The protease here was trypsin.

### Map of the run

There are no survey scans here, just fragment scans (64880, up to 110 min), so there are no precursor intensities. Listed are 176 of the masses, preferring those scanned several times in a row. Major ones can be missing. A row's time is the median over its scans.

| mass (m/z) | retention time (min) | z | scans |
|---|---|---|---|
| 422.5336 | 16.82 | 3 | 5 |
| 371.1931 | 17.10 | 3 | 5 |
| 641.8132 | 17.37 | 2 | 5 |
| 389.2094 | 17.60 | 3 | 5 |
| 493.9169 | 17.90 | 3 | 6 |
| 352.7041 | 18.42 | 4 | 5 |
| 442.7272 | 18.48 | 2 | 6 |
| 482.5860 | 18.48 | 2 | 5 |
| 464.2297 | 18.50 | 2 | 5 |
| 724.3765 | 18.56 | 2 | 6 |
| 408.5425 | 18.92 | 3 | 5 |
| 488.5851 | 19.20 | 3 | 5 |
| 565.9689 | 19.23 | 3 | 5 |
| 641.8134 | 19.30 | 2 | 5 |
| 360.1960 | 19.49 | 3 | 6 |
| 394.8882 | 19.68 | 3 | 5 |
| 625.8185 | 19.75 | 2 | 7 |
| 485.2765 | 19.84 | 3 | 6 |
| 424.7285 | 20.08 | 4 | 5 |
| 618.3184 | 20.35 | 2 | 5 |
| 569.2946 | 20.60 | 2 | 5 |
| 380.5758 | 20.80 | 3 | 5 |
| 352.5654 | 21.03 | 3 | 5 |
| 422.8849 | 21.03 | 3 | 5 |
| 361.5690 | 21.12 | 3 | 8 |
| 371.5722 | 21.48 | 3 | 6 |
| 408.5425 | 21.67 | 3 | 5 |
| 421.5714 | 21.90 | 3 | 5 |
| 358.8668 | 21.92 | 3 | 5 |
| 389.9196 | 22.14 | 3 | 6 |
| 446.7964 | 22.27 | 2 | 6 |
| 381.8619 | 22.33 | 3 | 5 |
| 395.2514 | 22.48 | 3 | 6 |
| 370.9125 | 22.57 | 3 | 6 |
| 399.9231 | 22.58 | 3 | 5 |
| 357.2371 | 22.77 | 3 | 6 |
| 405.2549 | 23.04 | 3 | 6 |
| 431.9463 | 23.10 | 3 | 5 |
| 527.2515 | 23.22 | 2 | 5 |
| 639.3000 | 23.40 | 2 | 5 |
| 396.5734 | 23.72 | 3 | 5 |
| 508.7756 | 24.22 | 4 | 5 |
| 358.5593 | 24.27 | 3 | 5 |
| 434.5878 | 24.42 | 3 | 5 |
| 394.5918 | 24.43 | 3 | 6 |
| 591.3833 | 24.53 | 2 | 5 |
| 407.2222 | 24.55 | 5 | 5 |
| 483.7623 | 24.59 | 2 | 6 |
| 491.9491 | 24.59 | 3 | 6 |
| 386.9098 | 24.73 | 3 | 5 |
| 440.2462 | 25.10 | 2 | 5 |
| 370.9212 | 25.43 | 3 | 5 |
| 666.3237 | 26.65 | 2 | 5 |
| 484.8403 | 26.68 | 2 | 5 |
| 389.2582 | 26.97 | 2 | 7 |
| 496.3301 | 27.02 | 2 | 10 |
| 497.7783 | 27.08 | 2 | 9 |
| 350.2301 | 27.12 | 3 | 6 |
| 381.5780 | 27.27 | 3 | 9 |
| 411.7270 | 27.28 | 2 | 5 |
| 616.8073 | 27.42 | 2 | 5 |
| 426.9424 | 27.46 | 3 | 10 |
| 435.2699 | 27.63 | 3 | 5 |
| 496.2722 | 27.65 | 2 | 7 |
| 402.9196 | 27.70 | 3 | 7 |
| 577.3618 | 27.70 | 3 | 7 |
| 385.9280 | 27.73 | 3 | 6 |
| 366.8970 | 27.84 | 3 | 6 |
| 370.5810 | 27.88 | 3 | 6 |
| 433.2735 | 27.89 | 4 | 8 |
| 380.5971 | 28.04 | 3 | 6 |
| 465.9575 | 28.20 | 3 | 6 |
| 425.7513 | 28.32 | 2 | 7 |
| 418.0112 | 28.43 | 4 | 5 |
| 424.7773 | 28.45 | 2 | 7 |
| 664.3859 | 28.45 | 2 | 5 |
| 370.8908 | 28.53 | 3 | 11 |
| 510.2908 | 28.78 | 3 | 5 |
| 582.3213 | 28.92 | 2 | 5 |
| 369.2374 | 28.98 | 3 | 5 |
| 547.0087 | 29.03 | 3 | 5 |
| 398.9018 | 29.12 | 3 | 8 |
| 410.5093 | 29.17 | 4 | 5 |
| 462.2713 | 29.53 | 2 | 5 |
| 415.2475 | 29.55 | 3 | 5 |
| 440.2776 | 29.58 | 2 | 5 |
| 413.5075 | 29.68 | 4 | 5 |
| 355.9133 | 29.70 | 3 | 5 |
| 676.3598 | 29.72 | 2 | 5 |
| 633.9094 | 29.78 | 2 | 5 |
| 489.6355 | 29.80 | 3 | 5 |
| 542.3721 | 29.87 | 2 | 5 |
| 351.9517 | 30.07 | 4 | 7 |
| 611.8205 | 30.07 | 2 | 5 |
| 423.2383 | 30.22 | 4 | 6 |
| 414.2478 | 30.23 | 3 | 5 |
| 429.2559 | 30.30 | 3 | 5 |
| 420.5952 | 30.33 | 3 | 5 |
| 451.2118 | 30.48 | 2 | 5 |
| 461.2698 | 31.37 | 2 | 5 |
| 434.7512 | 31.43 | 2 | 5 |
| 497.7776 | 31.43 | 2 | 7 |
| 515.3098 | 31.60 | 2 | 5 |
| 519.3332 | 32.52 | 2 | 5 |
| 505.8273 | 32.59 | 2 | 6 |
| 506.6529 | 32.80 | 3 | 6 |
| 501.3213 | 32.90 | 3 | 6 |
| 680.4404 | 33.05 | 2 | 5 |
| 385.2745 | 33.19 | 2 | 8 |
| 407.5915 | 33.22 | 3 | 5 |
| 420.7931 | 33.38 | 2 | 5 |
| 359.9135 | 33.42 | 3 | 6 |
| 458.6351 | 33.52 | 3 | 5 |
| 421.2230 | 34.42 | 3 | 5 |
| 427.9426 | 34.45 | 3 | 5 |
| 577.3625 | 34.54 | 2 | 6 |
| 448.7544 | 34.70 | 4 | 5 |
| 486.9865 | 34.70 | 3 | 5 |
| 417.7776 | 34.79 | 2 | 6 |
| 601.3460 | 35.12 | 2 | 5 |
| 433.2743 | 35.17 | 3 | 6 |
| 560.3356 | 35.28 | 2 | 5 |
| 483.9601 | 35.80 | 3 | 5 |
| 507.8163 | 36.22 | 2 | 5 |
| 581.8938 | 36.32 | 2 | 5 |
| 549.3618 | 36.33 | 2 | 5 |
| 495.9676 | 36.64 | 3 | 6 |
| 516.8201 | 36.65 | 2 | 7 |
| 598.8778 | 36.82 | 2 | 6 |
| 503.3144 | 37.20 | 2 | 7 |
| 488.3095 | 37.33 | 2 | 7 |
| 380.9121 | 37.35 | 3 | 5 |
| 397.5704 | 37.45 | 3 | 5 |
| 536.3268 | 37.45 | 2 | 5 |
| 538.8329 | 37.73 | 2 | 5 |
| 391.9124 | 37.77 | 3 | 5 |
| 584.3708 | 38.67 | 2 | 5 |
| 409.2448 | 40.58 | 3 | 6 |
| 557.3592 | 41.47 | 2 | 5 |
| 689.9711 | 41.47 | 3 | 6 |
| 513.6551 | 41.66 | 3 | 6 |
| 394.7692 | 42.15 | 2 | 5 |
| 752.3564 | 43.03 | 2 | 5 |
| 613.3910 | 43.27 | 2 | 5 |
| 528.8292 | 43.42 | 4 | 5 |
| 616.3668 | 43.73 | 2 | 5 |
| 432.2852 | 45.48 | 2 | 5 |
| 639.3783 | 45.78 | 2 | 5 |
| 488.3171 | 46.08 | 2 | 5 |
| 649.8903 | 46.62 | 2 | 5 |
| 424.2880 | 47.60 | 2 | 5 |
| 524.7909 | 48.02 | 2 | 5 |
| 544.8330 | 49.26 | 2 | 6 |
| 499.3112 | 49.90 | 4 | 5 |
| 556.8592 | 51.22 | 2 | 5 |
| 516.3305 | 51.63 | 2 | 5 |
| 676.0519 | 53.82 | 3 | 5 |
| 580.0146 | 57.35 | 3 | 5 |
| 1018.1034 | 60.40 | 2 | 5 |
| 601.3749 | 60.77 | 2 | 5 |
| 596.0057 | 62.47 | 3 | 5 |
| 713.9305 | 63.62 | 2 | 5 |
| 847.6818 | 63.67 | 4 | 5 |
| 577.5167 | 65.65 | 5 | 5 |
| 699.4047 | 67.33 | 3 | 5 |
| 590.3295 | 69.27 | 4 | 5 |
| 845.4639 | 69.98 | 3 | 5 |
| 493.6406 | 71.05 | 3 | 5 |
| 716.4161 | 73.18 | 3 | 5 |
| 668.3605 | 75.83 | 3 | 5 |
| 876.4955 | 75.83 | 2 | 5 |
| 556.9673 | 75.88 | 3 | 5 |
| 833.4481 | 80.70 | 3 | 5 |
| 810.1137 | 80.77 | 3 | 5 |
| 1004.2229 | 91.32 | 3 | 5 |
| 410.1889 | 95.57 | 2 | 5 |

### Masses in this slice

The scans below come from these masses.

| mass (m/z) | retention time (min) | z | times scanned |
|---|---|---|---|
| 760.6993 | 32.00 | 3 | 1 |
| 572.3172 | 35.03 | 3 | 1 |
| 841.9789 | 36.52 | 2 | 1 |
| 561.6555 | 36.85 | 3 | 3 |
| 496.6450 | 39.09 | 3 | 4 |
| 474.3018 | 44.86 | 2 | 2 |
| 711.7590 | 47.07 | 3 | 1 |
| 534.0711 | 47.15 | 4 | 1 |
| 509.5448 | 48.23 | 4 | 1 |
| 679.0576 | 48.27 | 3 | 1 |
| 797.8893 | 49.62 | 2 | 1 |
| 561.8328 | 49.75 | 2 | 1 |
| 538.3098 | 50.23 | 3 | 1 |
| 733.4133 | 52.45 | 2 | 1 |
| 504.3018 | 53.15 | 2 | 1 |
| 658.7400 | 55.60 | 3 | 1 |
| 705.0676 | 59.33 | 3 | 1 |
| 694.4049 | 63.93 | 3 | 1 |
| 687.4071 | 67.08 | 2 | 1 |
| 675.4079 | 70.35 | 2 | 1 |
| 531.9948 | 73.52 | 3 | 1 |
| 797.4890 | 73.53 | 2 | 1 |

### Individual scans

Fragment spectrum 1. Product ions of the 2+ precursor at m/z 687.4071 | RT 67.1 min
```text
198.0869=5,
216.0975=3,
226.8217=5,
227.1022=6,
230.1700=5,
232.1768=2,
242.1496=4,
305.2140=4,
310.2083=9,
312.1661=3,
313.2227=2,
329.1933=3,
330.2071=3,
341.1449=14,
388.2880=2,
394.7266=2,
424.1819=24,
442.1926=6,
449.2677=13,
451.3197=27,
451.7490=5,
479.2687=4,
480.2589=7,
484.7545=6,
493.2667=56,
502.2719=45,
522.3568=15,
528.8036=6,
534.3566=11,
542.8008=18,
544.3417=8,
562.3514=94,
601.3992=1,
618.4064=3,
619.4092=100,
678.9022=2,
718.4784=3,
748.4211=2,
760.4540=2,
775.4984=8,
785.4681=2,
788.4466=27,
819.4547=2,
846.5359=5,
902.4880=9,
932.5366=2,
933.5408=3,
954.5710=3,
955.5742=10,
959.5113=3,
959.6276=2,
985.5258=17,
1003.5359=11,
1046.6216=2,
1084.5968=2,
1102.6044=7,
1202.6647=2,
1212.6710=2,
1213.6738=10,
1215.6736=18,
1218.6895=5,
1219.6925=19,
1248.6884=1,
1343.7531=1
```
Candidates:
1) (tmtpro)-DGIASAILPGR 95%
Peak labels: 562.35 is a3; 449.27 is a2; 305.21 is tag ion; 329.19 is y3; 954.57 is y10; 312.17 is y3-NH3; 819.45 is b6; 678.90 is precursor-NH3 2+; 748.42 is b5; 932.54 is b7

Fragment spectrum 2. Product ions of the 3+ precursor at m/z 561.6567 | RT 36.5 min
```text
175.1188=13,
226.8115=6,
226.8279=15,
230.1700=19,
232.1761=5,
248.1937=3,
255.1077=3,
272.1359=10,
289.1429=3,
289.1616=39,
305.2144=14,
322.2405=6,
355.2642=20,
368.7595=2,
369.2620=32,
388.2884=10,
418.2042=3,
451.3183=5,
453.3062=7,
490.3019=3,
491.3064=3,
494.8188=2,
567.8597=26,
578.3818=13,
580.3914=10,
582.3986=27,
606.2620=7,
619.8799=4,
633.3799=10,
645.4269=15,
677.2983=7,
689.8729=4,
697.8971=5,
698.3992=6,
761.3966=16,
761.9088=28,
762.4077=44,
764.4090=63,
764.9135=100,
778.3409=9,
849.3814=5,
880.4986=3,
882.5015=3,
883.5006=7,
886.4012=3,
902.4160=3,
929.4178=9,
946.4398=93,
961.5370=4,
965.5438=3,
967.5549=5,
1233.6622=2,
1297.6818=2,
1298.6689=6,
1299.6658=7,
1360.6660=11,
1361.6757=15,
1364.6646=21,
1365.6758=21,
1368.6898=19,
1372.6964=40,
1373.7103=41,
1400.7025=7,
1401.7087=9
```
Candidates:
1) (tmtpro)-K(tmtpro)PATAGMENR 99%
Peak labels: 946.44 is y9; 289.16 is y2; 369.26 is b1 2+; 567.86 is b6 2+; 305.21 is tag ion; 175.12 is y1; 272.14 is y2-NH3; 633.38 is b7 2+; 929.42 is y9-NH3; 606.26 is y5; 453.31 is b3 2+; 677.30 is y6; 698.40 is b8 2+ M+1; 697.90 is b8 2+; 849.38 is y8; 418.20 is y3

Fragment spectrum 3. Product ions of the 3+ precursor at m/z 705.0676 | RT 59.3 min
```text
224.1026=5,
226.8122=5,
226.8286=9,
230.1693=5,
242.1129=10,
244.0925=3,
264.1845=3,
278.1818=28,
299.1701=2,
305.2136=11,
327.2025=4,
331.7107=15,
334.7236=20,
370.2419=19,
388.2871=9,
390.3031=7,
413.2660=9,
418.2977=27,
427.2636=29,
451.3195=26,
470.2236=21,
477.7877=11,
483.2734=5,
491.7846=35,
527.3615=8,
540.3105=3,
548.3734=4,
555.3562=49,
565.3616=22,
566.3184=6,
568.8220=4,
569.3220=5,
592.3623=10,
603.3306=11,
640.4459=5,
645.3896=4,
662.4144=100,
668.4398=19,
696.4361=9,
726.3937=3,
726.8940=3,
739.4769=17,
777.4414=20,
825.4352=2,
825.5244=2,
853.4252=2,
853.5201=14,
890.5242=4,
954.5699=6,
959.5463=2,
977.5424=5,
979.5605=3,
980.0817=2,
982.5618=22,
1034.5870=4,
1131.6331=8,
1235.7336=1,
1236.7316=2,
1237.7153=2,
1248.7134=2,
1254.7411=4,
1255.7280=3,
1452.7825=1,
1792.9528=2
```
Candidates:
1) (tmtpro)-LHLANEPGSLDPNK(tmtpro) 99%
Peak labels: 662.41 is y3; 555.36 is b2; 491.78 is b6 2+; 427.26 is b5 2+; 278.18 is b2 2+; 418.30 is b1; 451.32 is y1; 982.56 is b6; 565.36 is y2; 470.22 is PGSLD internal; 334.72 is b3 2+; 777.44 is y4; 668.44 is b3; 370.24 is b4 2+; 739.48 is b4; 331.71 is y3 2+; 853.52 is b5; 603.33 is b9-H2O 2+; 305.21 is tag ion; 242.11 is PGS internal; 1131.63 is y8; 527.36 is a2; 390.30 is a1; 566.32 is y8 2+; 954.57 is a6; 640.45 is a3; 483.27 is b6-NH3 2+; 569.32 is b8 2+ M+1; 224.10 is PGS-H2O internal; 645.39 is y3-NH3; 890.52 is y5; 1034.59 is y7; 568.82 is b8 2+; 540.31 is b7 2+; 726.89 is b11 2+ M+1; 244.09 is NE internal; 726.39 is b11 2+; 299.17 is LAN internal; 825.52 is a5; 959.55 is y6-H2O

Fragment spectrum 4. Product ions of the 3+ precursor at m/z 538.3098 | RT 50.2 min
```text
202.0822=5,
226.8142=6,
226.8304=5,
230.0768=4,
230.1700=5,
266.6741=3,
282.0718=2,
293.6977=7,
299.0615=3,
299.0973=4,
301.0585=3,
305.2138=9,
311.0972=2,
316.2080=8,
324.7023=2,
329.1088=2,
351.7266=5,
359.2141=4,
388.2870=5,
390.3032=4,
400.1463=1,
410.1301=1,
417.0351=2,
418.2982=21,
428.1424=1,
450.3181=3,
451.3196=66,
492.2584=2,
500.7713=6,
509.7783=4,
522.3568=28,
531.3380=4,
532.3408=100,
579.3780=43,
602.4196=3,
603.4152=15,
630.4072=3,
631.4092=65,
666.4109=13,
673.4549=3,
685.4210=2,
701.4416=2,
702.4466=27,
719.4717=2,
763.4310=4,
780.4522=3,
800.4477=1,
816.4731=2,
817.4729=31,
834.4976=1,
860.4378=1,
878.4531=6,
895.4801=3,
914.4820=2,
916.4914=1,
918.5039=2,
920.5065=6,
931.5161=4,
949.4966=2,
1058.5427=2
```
Candidates:
1) (tmtpro)-VQGQTESQK(tmtpro) 45%
2) none of these 55%
Peak labels: 532.34 is b2; 451.32 is y1; 579.38 is y2; 666.41 is y3; 305.21 is tag ion; 324.70 is y3-H2O 2+; 800.45 is b5-H2O

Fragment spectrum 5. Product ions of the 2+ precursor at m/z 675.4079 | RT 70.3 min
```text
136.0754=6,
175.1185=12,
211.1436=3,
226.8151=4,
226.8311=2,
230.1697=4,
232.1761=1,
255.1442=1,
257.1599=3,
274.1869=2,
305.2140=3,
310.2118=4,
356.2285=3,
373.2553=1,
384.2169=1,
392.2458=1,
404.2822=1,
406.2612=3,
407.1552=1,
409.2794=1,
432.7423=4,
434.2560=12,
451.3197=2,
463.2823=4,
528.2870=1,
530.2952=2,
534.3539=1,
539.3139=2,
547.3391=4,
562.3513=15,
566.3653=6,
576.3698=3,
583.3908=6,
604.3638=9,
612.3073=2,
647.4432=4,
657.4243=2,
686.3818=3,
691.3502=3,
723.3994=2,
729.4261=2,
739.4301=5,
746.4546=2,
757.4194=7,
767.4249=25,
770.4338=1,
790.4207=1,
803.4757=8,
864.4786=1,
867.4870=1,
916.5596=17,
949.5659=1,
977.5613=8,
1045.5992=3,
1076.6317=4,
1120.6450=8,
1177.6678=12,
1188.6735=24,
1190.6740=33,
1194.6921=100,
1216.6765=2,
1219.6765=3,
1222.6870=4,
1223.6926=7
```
Candidates:
1) (tmtpro)-EIGYPLVVR 99%
Peak labels: 767.42 is b4; 916.56 is y8; 175.12 is y1; 434.26 is b1; 604.36 is b3; 977.56 is b6; 803.48 is y7; 583.39 is y5; 136.08 is immonium Y; 566.37 is y5-NH3; 739.43 is a4; 1076.63 is b7; 310.21 is PLV internal; 547.34 is b2; 576.37 is a3; 305.21 is tag ion; 257.16 is y2-NH3; 356.23 is y3-NH3; 406.26 is a1; 746.45 is y6; 274.19 is y2; 729.43 is y6-NH3; 409.28 is PLVV internal; 373.26 is y3; 949.57 is a6; 864.48 is b5

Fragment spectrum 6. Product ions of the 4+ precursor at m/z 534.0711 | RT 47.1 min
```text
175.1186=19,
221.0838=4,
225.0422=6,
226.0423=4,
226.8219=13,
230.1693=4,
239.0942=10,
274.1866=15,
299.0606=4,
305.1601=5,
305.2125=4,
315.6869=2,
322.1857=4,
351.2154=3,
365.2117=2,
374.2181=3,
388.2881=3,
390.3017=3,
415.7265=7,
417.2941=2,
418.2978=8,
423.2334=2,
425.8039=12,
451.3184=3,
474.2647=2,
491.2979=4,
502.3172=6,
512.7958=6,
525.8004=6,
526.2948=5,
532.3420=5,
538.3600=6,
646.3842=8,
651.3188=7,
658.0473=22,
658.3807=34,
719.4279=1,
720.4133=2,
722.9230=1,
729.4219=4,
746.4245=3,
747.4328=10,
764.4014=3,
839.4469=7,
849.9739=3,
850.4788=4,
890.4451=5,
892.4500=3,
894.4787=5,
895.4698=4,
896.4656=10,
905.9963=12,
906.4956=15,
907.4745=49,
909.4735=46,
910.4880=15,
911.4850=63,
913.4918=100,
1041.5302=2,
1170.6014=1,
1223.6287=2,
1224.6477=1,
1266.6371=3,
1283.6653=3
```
Candidates:
1) (tmtpro)-IK(tmtpro)PQVEAERAEVR 90%
Peak labels: 175.12 is y1; 274.19 is y2; 425.80 is b2 2+; 418.30 is b1; 415.73 is y7 2+; 538.36 is b4 2+; 305.21 is tag ion; 850.48 is y12-NH3 2+ M+1; 1266.64 is y11-NH3; 849.97 is y12-NH3 2+; 390.30 is a1; 1283.67 is y11; 474.26 is y4; 315.69 is y5 2+; 1041.53 is y9-NH3; 417.29 is b2-NH3 2+

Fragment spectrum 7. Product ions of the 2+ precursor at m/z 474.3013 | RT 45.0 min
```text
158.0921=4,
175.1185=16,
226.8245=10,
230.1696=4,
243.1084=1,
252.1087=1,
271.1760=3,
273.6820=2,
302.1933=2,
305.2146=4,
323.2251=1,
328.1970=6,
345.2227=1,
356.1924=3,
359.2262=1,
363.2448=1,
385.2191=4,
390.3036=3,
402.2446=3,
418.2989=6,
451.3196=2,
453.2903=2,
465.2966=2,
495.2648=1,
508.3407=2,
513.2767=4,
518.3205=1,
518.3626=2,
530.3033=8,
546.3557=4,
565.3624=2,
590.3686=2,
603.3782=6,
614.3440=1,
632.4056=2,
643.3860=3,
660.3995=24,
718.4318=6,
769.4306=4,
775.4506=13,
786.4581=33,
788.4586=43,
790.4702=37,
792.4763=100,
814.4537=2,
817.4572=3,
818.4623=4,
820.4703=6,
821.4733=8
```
Candidates:
1) (tmtpro)-LGAGGIR 75%
2) none of these 25%
Peak labels: 660.40 is b5; 175.12 is y1; 530.30 is y6; 418.30 is b1; 328.20 is y3-NH3; 603.38 is b4; 158.09 is y1-NH3; 513.28 is y6-NH3; 385.22 is y4-NH3; 546.36 is b3; 305.21 is tag ion; 271.18 is y2-NH3; 390.30 is a1; 402.24 is y4; 518.36 is a3; 465.30 is precursor-H2O 2+; 632.41 is a5; 243.11 is GAGG internal; 345.22 is y3

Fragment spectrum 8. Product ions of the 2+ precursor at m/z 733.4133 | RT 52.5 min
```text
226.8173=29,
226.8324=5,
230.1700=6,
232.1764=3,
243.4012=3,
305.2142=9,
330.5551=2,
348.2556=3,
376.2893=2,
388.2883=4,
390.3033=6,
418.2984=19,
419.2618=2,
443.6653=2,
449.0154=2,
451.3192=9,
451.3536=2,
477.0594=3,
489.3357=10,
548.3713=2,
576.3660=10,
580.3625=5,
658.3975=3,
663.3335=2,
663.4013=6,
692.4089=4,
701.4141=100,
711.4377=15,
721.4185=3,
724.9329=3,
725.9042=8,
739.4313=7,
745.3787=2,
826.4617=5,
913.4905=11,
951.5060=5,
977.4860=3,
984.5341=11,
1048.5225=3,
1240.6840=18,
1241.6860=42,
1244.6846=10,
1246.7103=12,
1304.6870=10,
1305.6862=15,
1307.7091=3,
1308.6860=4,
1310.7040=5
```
Candidates:
1) (tmtpro)-LASYM(ox)EK(tmtpro) 99%
Peak labels: 701.41 is precursor-CH4SO 2+; 418.30 is b1; 711.44 is a4; 984.53 is y6-CH4SO; 913.49 is y5-CH4SO; 489.34 is b2; 576.37 is b3; 305.21 is tag ion; 451.32 is y1; 739.43 is b4; 663.40 is y3-CH4SO; 390.30 is a1; 951.51 is b6-CH4SO; 580.36 is y2; 826.46 is y4-CH4SO; 977.49 is y5; 721.42 is b4-H2O; 1048.52 is y6; 548.37 is a3

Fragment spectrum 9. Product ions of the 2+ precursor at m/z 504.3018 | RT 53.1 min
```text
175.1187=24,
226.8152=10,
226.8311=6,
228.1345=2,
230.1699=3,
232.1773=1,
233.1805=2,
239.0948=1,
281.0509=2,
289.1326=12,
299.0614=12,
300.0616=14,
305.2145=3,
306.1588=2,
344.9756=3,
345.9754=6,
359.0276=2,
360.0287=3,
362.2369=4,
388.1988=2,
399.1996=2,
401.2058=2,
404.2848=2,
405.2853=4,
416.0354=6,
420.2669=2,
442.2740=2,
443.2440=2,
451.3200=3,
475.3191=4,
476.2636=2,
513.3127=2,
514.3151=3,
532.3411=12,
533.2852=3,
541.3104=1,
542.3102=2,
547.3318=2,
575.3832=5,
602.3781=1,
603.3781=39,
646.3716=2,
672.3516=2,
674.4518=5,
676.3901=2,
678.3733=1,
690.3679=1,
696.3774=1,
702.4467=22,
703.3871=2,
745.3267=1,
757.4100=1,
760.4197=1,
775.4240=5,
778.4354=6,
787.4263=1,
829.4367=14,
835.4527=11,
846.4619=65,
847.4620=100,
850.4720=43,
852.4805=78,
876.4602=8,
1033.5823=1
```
Candidates:
1) (tmtpro)-GLGAVMR 99%
Peak labels: 603.38 is b4; 175.12 is y1; 702.45 is b5; 289.13 is y2-NH3; 532.34 is b3; 575.38 is a4; 674.45 is a5; 362.24 is b1; 475.32 is b2; 305.21 is tag ion; 533.29 is y5; 646.37 is y6; 388.20 is y3-NH3; 306.16 is y2; 476.26 is y4; 228.13 is GAV internal

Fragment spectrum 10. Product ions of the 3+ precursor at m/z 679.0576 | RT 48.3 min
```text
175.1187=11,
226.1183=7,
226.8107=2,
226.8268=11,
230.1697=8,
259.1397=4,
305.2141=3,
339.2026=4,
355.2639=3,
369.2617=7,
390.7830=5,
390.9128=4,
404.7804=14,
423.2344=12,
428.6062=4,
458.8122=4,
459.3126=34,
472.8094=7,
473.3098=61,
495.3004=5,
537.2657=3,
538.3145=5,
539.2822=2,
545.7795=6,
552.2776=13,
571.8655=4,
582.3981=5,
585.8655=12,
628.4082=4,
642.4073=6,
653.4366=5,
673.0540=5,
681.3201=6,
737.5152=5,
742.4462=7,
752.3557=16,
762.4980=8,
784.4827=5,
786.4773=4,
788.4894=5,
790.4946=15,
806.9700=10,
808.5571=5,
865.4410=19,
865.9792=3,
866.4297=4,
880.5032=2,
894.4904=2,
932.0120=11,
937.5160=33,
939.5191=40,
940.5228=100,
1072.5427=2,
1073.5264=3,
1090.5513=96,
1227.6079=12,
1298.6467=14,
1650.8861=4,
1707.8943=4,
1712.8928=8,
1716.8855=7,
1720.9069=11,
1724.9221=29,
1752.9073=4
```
Candidates:
1) (tmtpro)-K(tmtpro)AHPQLAEEFTR 99%
Peak labels: 1090.55 is y9; 473.31 is b3 2+; 865.44 is y7; 752.36 is y6; 1298.65 is y11; 404.78 is b2 2+; 552.28 is y4; 1227.61 is y10; 585.87 is b5 2+; 423.23 is y3; 175.12 is y1; 806.97 is b9 2+; 226.12 is PQ internal; 369.26 is b1 2+; 742.45 is b8 2+; 545.78 is y9 2+; 681.32 is y5; 642.41 is b6 2+; 673.05 is precursor-H2O 3+; 737.52 is b1; 808.56 is b2; 339.20 is PQL internal; 259.14 is y2-NH3; 537.27 is y9-NH3 2+; 1073.53 is y9-NH3; 305.21 is tag ion; 539.28 is PQLAE internal; 1072.54 is y9-H2O; 880.50 is b10 2+

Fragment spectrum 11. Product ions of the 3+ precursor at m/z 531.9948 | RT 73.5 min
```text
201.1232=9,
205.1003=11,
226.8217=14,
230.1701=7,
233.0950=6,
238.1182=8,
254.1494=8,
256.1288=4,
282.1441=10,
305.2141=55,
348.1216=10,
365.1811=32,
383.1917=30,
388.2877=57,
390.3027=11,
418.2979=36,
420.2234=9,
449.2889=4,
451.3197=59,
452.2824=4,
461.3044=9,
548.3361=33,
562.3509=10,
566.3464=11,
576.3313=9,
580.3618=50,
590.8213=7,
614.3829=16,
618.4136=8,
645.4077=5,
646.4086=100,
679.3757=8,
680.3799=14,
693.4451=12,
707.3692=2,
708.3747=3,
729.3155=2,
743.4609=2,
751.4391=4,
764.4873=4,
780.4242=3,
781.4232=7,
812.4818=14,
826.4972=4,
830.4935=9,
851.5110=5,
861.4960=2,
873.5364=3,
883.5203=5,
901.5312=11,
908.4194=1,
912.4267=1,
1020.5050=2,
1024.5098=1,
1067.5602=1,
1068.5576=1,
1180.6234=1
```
Candidates:
1) (tmtpro)-IDIPSAIEK(tmtpro) 99%
Peak labels: 646.41 is b3; 451.32 is y1; 305.21 is tag ion; 580.36 is y2; 418.30 is b1; 812.48 is b5-H2O; 693.45 is y3; 901.53 is b6; 390.30 is a1; 562.35 is y2-H2O; 830.49 is b5; 618.41 is a3; 238.12 is PSA-H2O internal; 851.51 is y5; 883.52 is b6-H2O; 764.49 is y4; 256.13 is PSA internal; 873.54 is a6; 743.46 is b4

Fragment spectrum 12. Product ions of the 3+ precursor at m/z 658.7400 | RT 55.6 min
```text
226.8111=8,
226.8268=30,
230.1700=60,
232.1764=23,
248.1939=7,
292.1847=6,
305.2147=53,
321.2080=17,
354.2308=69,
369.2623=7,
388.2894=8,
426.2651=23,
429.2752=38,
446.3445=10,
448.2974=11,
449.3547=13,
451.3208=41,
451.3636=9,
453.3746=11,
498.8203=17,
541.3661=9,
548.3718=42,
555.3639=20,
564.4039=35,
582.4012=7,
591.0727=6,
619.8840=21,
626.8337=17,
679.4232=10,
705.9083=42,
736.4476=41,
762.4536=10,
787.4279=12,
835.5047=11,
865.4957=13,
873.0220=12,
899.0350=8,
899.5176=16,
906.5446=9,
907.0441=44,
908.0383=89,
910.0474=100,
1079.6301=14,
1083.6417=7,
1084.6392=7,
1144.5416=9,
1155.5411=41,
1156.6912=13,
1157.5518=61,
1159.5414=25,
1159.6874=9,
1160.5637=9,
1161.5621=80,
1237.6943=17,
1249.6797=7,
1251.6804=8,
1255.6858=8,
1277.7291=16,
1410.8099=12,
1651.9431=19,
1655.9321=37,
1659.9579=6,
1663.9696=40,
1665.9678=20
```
Candidates:
1) (tmtpro)-K(tmtpro)GTTLQ(deam)GDLK(tmtpro) 99%
Peak labels: 305.21 is tag ion; 705.91 is b8 2+; 736.45 is y4; 451.32 is y1; 564.40 is y2; 619.88 is b6 2+; 555.36 is b5 2+; 498.82 is b4 2+; 1237.69 is y9; 1079.63 is y7; 865.50 is y5; 1410.81 is b8; 448.30 is b3 2+; 762.45 is b9 2+; 369.26 is b1 2+

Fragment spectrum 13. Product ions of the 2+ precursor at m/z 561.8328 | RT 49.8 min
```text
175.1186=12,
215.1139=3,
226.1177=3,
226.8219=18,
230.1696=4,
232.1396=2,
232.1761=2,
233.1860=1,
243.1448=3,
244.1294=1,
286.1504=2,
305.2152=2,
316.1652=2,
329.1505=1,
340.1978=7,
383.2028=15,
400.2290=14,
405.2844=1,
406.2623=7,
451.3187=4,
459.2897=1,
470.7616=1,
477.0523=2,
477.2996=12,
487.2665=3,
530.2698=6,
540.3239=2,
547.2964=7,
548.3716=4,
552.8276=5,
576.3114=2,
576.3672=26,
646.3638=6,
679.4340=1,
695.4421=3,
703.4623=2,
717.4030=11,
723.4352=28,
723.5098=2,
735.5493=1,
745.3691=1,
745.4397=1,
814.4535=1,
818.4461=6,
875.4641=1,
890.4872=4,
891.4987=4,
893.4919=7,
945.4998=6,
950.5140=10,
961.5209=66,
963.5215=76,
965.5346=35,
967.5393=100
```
Candidates:
1) (tmtpro)-TAVFPAGR 99%
Peak labels: 723.44 is b4; 576.37 is b3; 383.20 is y4-NH3; 400.23 is y4; 477.30 is b2; 175.12 is y1; 717.40 is y7; 547.30 is y5; 406.26 is b1; 530.27 is y5-NH3; 646.36 is y6; 552.83 is precursor-H2O 2+; 548.37 is a3; 695.44 is a4; 215.11 is y2-NH3; 226.12 is PAG internal; 316.17 is FPA internal; 305.22 is tag ion; 232.14 is y2; 286.15 is y3-NH3; 459.29 is b2-H2O

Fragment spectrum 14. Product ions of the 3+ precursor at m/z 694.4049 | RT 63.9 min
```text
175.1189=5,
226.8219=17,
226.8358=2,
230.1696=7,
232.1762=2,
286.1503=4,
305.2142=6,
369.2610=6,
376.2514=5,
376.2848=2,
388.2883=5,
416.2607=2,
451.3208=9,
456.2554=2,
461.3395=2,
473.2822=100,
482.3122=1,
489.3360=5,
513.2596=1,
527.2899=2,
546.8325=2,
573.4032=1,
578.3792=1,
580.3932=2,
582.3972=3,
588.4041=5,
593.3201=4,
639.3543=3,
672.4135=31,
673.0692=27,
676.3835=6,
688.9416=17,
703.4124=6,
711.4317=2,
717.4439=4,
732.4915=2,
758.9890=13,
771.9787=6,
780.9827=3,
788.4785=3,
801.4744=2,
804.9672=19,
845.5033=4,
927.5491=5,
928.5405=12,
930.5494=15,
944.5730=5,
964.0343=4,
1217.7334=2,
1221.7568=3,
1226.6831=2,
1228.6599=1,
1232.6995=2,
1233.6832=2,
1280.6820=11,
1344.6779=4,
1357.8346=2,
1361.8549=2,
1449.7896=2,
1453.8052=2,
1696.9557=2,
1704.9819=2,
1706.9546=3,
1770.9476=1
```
Candidates:
1) (tmtpro)-K(tmtpro)PEEIEALM(ox)VAAR 90%
Peak labels: 673.07 is precursor-CH4SO 3+; 1280.68 is y12-CH4SO; 676.38 is y6; 703.41 is b7 2+; 305.21 is tag ion; 369.26 is b1 2+; 175.12 is y1; 1344.68 is y12; 416.26 is y4; 546.83 is b4 2+; 482.31 is b3 2+

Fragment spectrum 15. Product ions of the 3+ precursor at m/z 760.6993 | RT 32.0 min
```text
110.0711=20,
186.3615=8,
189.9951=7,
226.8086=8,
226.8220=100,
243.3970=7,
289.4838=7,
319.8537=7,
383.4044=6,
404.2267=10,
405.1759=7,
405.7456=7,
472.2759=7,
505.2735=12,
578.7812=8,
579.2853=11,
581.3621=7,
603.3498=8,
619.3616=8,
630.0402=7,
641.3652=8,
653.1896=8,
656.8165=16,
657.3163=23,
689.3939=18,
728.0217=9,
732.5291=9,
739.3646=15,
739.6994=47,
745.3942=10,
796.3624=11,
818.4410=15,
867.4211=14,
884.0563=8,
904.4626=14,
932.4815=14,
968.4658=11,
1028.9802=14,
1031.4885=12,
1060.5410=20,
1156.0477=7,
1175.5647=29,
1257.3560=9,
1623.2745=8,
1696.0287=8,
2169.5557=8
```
Candidates:
1) (tmtpro)-M(ox)NTEATHDQNEALTTGAR 99%
Peak labels: 1175.56 is y11; 657.32 is y12 2+ M+1; 110.07 is immonium H; 1060.54 is y10; 689.39 is y7; 656.82 is y12 2+; 739.36 is precursor-CH4SO 3+; 818.44 is y8; 932.48 is y9; 867.42 is b5; 505.27 is y5; 579.29 is y11-H2O 2+; 968.47 is b6; 404.23 is y4

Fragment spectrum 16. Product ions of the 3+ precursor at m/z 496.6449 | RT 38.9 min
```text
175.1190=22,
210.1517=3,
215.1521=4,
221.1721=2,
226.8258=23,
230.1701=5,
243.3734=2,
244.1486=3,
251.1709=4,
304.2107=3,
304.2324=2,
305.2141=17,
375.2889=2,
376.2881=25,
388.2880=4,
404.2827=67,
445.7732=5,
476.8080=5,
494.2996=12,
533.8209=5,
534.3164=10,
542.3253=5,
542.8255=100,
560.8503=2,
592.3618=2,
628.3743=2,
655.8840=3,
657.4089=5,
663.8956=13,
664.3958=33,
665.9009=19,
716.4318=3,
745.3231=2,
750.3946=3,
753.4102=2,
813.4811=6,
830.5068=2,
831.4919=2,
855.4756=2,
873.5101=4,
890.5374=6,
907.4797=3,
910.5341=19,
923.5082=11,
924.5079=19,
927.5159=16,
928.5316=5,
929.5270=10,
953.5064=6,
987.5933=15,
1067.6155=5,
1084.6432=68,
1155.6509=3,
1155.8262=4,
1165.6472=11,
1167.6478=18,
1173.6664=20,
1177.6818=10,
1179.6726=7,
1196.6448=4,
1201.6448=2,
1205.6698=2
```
Candidates:
1) (tmtpro)-VPPPK(tmtpro)ADR 95%
Peak labels: 542.83 is y7 2+; 1084.64 is y7; 404.28 is b1; 376.29 is a1; 175.12 is y1; 910.53 is PPPK(tmtpro)AD internal; 305.21 is tag ion; 987.59 is y6; 494.30 is y6 2+; 534.32 is y7-NH3 2+; 813.48 is PPK(tmtpro)AD internal; 890.54 is y5; 533.82 is y7-H2O 2+; 445.77 is y5 2+; 657.41 is b7 2+; 1067.62 is y7-NH3; 873.51 is y5-NH3

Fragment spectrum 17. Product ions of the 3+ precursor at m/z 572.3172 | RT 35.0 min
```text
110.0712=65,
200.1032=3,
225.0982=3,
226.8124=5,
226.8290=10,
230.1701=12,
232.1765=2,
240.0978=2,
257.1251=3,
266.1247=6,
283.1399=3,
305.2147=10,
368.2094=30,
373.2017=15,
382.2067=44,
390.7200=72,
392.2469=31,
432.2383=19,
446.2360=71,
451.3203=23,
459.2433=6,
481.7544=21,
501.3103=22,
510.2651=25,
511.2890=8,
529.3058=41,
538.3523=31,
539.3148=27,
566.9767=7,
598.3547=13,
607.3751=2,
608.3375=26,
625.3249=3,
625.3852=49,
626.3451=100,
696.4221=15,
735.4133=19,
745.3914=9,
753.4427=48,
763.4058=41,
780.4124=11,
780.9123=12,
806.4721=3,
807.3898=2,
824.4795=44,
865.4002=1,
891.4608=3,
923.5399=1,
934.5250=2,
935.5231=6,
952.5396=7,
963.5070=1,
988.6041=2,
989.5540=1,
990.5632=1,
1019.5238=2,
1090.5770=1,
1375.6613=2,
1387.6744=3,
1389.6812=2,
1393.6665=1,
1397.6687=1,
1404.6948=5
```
Candidates:
1) (tmtpro)-SFSHQAGASSK(tmtpro) 99%
Peak labels: 626.35 is b3; 446.24 is b5 2+; 110.07 is immonium H; 625.39 is y3; 753.44 is y5; 382.21 is b4 2+; 824.48 is y6; 763.41 is b4; 392.25 is b1; 538.35 is y2; 539.31 is b2; 608.34 is b3-H2O; 510.27 is b7 2+; 451.32 is y1; 481.75 is b6 2+; 735.41 is a4; 373.20 is b4-H2O 2+; 696.42 is y4; 598.35 is a3; 305.21 is tag ion; 745.39 is b4-H2O; 952.54 is y7; 266.12 is HQ internal; 891.46 is b5; 806.47 is y6-H2O; 200.10 is QA internal; 257.13 is QAG internal; 225.10 is SH internal; 607.38 is y3-H2O; 1019.52 is b7; 934.53 is y7-H2O

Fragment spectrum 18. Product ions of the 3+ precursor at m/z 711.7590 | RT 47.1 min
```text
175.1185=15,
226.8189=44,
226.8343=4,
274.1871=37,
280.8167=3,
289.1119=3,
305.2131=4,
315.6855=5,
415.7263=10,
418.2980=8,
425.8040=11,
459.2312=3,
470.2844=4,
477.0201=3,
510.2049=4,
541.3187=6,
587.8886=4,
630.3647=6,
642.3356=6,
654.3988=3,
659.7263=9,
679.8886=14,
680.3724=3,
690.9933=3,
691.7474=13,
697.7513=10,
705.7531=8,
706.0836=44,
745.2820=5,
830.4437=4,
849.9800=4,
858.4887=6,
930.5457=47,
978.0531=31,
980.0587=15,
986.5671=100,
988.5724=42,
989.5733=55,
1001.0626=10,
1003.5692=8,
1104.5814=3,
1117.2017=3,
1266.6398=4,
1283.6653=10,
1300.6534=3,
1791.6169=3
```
Same neutral mass as scan 6, at another charge and at about the same time. The peaks in common include scan 6's b1, b2 2+, y1, y2, y5 2+, y7 2+ and y11.
Candidates:
1) (tmtpro)-IK(tmtpro)PQVEAERAEVR 99%
Peak labels: 930.55 is b11 2+; 706.08 is precursor-NH3 3+; 274.19 is y2; 175.12 is y1; 425.80 is b2 2+; 1283.67 is y11; 415.73 is y7 2+; 705.75 is precursor-H2O 3+; 418.30 is b1; 858.49 is y12 2+; 642.34 is y11 2+; 630.36 is y5; 315.69 is y5 2+; 1266.64 is y11-NH3; 305.21 is tag ion; 830.44 is y7; 849.98 is y12-NH3 2+; 587.89 is b5 2+

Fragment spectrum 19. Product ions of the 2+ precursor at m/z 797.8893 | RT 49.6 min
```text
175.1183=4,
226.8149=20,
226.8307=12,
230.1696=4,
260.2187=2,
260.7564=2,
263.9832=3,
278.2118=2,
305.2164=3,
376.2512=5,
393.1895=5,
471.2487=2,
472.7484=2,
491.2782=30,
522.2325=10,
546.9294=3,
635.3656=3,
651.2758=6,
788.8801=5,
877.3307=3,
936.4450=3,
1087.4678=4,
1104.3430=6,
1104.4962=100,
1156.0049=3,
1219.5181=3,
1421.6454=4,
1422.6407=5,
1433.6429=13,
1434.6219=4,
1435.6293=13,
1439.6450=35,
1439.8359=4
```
Candidates:
1) (tmtpro)-ADPLNEEEMSR 99%
Peak labels: 1104.50 is y9; 491.28 is b2; 522.23 is y4; 651.28 is y5; 393.19 is y3; 376.25 is b1; 788.88 is precursor-H2O 2+; 1087.47 is y9-NH3; 175.12 is y1; 1219.52 is y10; 305.22 is tag ion; 877.33 is y7-NH3

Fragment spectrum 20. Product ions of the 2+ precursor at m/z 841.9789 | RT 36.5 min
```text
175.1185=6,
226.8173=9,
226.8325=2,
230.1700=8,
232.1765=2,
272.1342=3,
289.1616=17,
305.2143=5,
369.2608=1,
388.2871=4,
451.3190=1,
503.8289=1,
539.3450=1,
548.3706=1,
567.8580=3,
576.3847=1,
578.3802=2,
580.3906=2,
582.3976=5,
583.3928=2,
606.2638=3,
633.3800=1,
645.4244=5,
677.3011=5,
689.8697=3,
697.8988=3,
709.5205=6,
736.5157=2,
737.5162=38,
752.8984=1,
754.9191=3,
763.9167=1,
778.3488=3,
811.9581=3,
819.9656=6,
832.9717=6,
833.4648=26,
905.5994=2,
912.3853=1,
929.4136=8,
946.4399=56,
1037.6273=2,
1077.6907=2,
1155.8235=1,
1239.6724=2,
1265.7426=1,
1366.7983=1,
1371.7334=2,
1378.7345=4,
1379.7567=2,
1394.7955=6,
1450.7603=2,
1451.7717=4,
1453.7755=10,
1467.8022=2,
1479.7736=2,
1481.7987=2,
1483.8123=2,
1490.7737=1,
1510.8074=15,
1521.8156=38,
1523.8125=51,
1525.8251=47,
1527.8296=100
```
The same neutral mass as scan 2, at another charge and at about the same time. Recurring here: scan 2's b6 2+, b7 2+, b8 2+, y1, y2, y5, y6 and y9.
Candidates:
1) (tmtpro)-K(tmtpro)PATAGMENR 99%
Peak labels: 946.44 is y9; 737.52 is b1; 833.46 is precursor-NH3 2+; 289.16 is y2; 929.41 is y9-NH3; 175.12 is y1; 709.52 is a1; 832.97 is precursor-H2O 2+; 1394.80 is b8; 305.21 is tag ion; 677.30 is y6; 778.35 is y7; 697.90 is b8 2+; 606.26 is y5; 272.13 is y2-NH3; 567.86 is b6 2+; 754.92 is b9 2+; 905.60 is b3; 1077.69 is b5; 1265.74 is b7; 539.35 is b5 2+; 633.38 is b7 2+; 1366.80 is a8

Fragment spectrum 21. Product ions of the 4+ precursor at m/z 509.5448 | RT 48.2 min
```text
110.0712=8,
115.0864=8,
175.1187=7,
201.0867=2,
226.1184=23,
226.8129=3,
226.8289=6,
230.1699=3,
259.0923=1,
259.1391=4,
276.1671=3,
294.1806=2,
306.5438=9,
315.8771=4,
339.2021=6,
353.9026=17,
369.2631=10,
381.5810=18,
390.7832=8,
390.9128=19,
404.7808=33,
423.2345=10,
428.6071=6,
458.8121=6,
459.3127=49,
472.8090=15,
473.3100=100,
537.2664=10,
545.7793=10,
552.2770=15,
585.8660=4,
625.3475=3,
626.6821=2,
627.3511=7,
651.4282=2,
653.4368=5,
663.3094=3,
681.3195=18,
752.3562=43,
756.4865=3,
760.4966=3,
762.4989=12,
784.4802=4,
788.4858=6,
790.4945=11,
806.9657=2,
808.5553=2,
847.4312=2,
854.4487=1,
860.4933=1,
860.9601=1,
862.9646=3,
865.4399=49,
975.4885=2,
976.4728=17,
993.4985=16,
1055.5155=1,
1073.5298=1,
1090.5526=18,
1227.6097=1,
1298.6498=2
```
The same neutral mass as scan 10, in a different charge state and at about the same time. The peaks in common include that scan's y4, y5, y6, y7, y9, y9 2+, y10 and y11.
Candidates:
1) (tmtpro)-K(tmtpro)AHPQLAEEFTR 99%
Peak labels: 473.31 is b3 2+; 865.44 is y7; 752.36 is y6; 404.78 is b2 2+; 226.12 is PQ internal; 390.91 is b5 3+; 1090.55 is y9; 681.32 is y5; 976.47 is y8-NH3; 993.50 is y8; 552.28 is y4; 423.23 is y3; 537.27 is y9-NH3 2+; 369.26 is b1 2+; 545.78 is y9 2+; 110.07 is immonium H; 175.12 is y1; 339.20 is PQL internal; 428.61 is b6 3+; 585.87 is b5 2+; 315.88 is b3 3+; 259.14 is y2-NH3; 663.31 is y5-H2O; 276.17 is y2; 201.09 is AE internal; 975.49 is y8-H2O; 808.56 is b2; 847.43 is y7-H2O; 1298.65 is y11; 806.97 is b9 2+; 1227.61 is y10; 1073.53 is y9-NH3; 259.09 is EE internal

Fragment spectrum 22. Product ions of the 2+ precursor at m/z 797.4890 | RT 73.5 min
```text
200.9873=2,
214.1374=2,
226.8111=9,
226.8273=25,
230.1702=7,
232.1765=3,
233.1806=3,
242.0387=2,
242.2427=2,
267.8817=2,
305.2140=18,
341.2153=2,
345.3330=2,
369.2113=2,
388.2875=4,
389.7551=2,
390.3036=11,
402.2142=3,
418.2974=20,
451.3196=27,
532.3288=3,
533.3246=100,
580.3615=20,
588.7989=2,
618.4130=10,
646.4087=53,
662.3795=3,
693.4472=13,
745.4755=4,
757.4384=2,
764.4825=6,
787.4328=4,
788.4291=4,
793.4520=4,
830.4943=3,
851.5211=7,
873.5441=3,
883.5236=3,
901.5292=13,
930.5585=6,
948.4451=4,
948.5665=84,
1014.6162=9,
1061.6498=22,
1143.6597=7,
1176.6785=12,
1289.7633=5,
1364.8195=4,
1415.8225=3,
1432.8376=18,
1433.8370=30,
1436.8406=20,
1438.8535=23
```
The same neutral mass as scan 11, in a different charge state and at about the same time. Shared peaks include that scan's b3, b5, b6, y1, y2, y3, y4 and y5.
Candidates:
1) (tmtpro)-IDIPSAIEK(tmtpro) 99%
Peak labels: 533.32 is b2; 948.57 is y6; 646.41 is b3; 451.32 is y1; 1061.65 is y7; 418.30 is b1; 580.36 is y2; 305.21 is tag ion; 693.45 is y3; 901.53 is b6; 1176.68 is y8; 390.30 is a1; 618.41 is a3; 1014.62 is b7; 1143.66 is b8; 851.52 is y5; 764.48 is y4; 930.56 is y6-H2O; 830.49 is b5; 883.52 is b6-H2O; 369.21 is IPSA internal

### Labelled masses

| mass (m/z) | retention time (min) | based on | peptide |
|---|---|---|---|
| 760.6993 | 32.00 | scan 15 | (tmtpro)-M(ox)NTEATHDQNEALTTGAR |
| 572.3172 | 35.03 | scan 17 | (tmtpro)-SFSHQAGASSK(tmtpro) |
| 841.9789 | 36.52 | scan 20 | (tmtpro)-K(tmtpro)PATAGMENR |
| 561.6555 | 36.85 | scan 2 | (tmtpro)-K(tmtpro)PATAGMENR |
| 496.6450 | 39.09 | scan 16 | (tmtpro)-VPPPK(tmtpro)ADR |
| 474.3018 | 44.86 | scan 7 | (tmtpro)-LGAGGIR (uncertain) |
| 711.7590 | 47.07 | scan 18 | (tmtpro)-IK(tmtpro)PQVEAERAEVR |
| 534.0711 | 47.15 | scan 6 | (tmtpro)-IK(tmtpro)PQVEAERAEVR |
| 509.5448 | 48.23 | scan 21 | (tmtpro)-K(tmtpro)AHPQLAEEFTR |
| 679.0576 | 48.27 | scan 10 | (tmtpro)-K(tmtpro)AHPQLAEEFTR |
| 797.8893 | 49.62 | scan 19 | (tmtpro)-ADPLNEEEMSR |
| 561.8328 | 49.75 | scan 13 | (tmtpro)-TAVFPAGR |
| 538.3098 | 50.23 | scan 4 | (tmtpro)-VQGQTESQK(tmtpro) (only a guess) |
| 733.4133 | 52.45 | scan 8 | (tmtpro)-LASYM(ox)EK(tmtpro) |
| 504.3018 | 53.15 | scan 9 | (tmtpro)-GLGAVMR |
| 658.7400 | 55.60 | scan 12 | (tmtpro)-K(tmtpro)GTTLQ(deam)GDLK(tmtpro) |
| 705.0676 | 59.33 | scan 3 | (tmtpro)-LHLANEPGSLDPNK(tmtpro) |
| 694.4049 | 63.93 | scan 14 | (tmtpro)-K(tmtpro)PEEIEALM(ox)VAAR |
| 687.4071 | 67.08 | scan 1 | (tmtpro)-DGIASAILPGR |
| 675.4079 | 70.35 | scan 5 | (tmtpro)-EIGYPLVVR |
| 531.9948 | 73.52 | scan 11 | (tmtpro)-IDIPSAIEK(tmtpro) |
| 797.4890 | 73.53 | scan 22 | (tmtpro)-IDIPSAIEK(tmtpro) |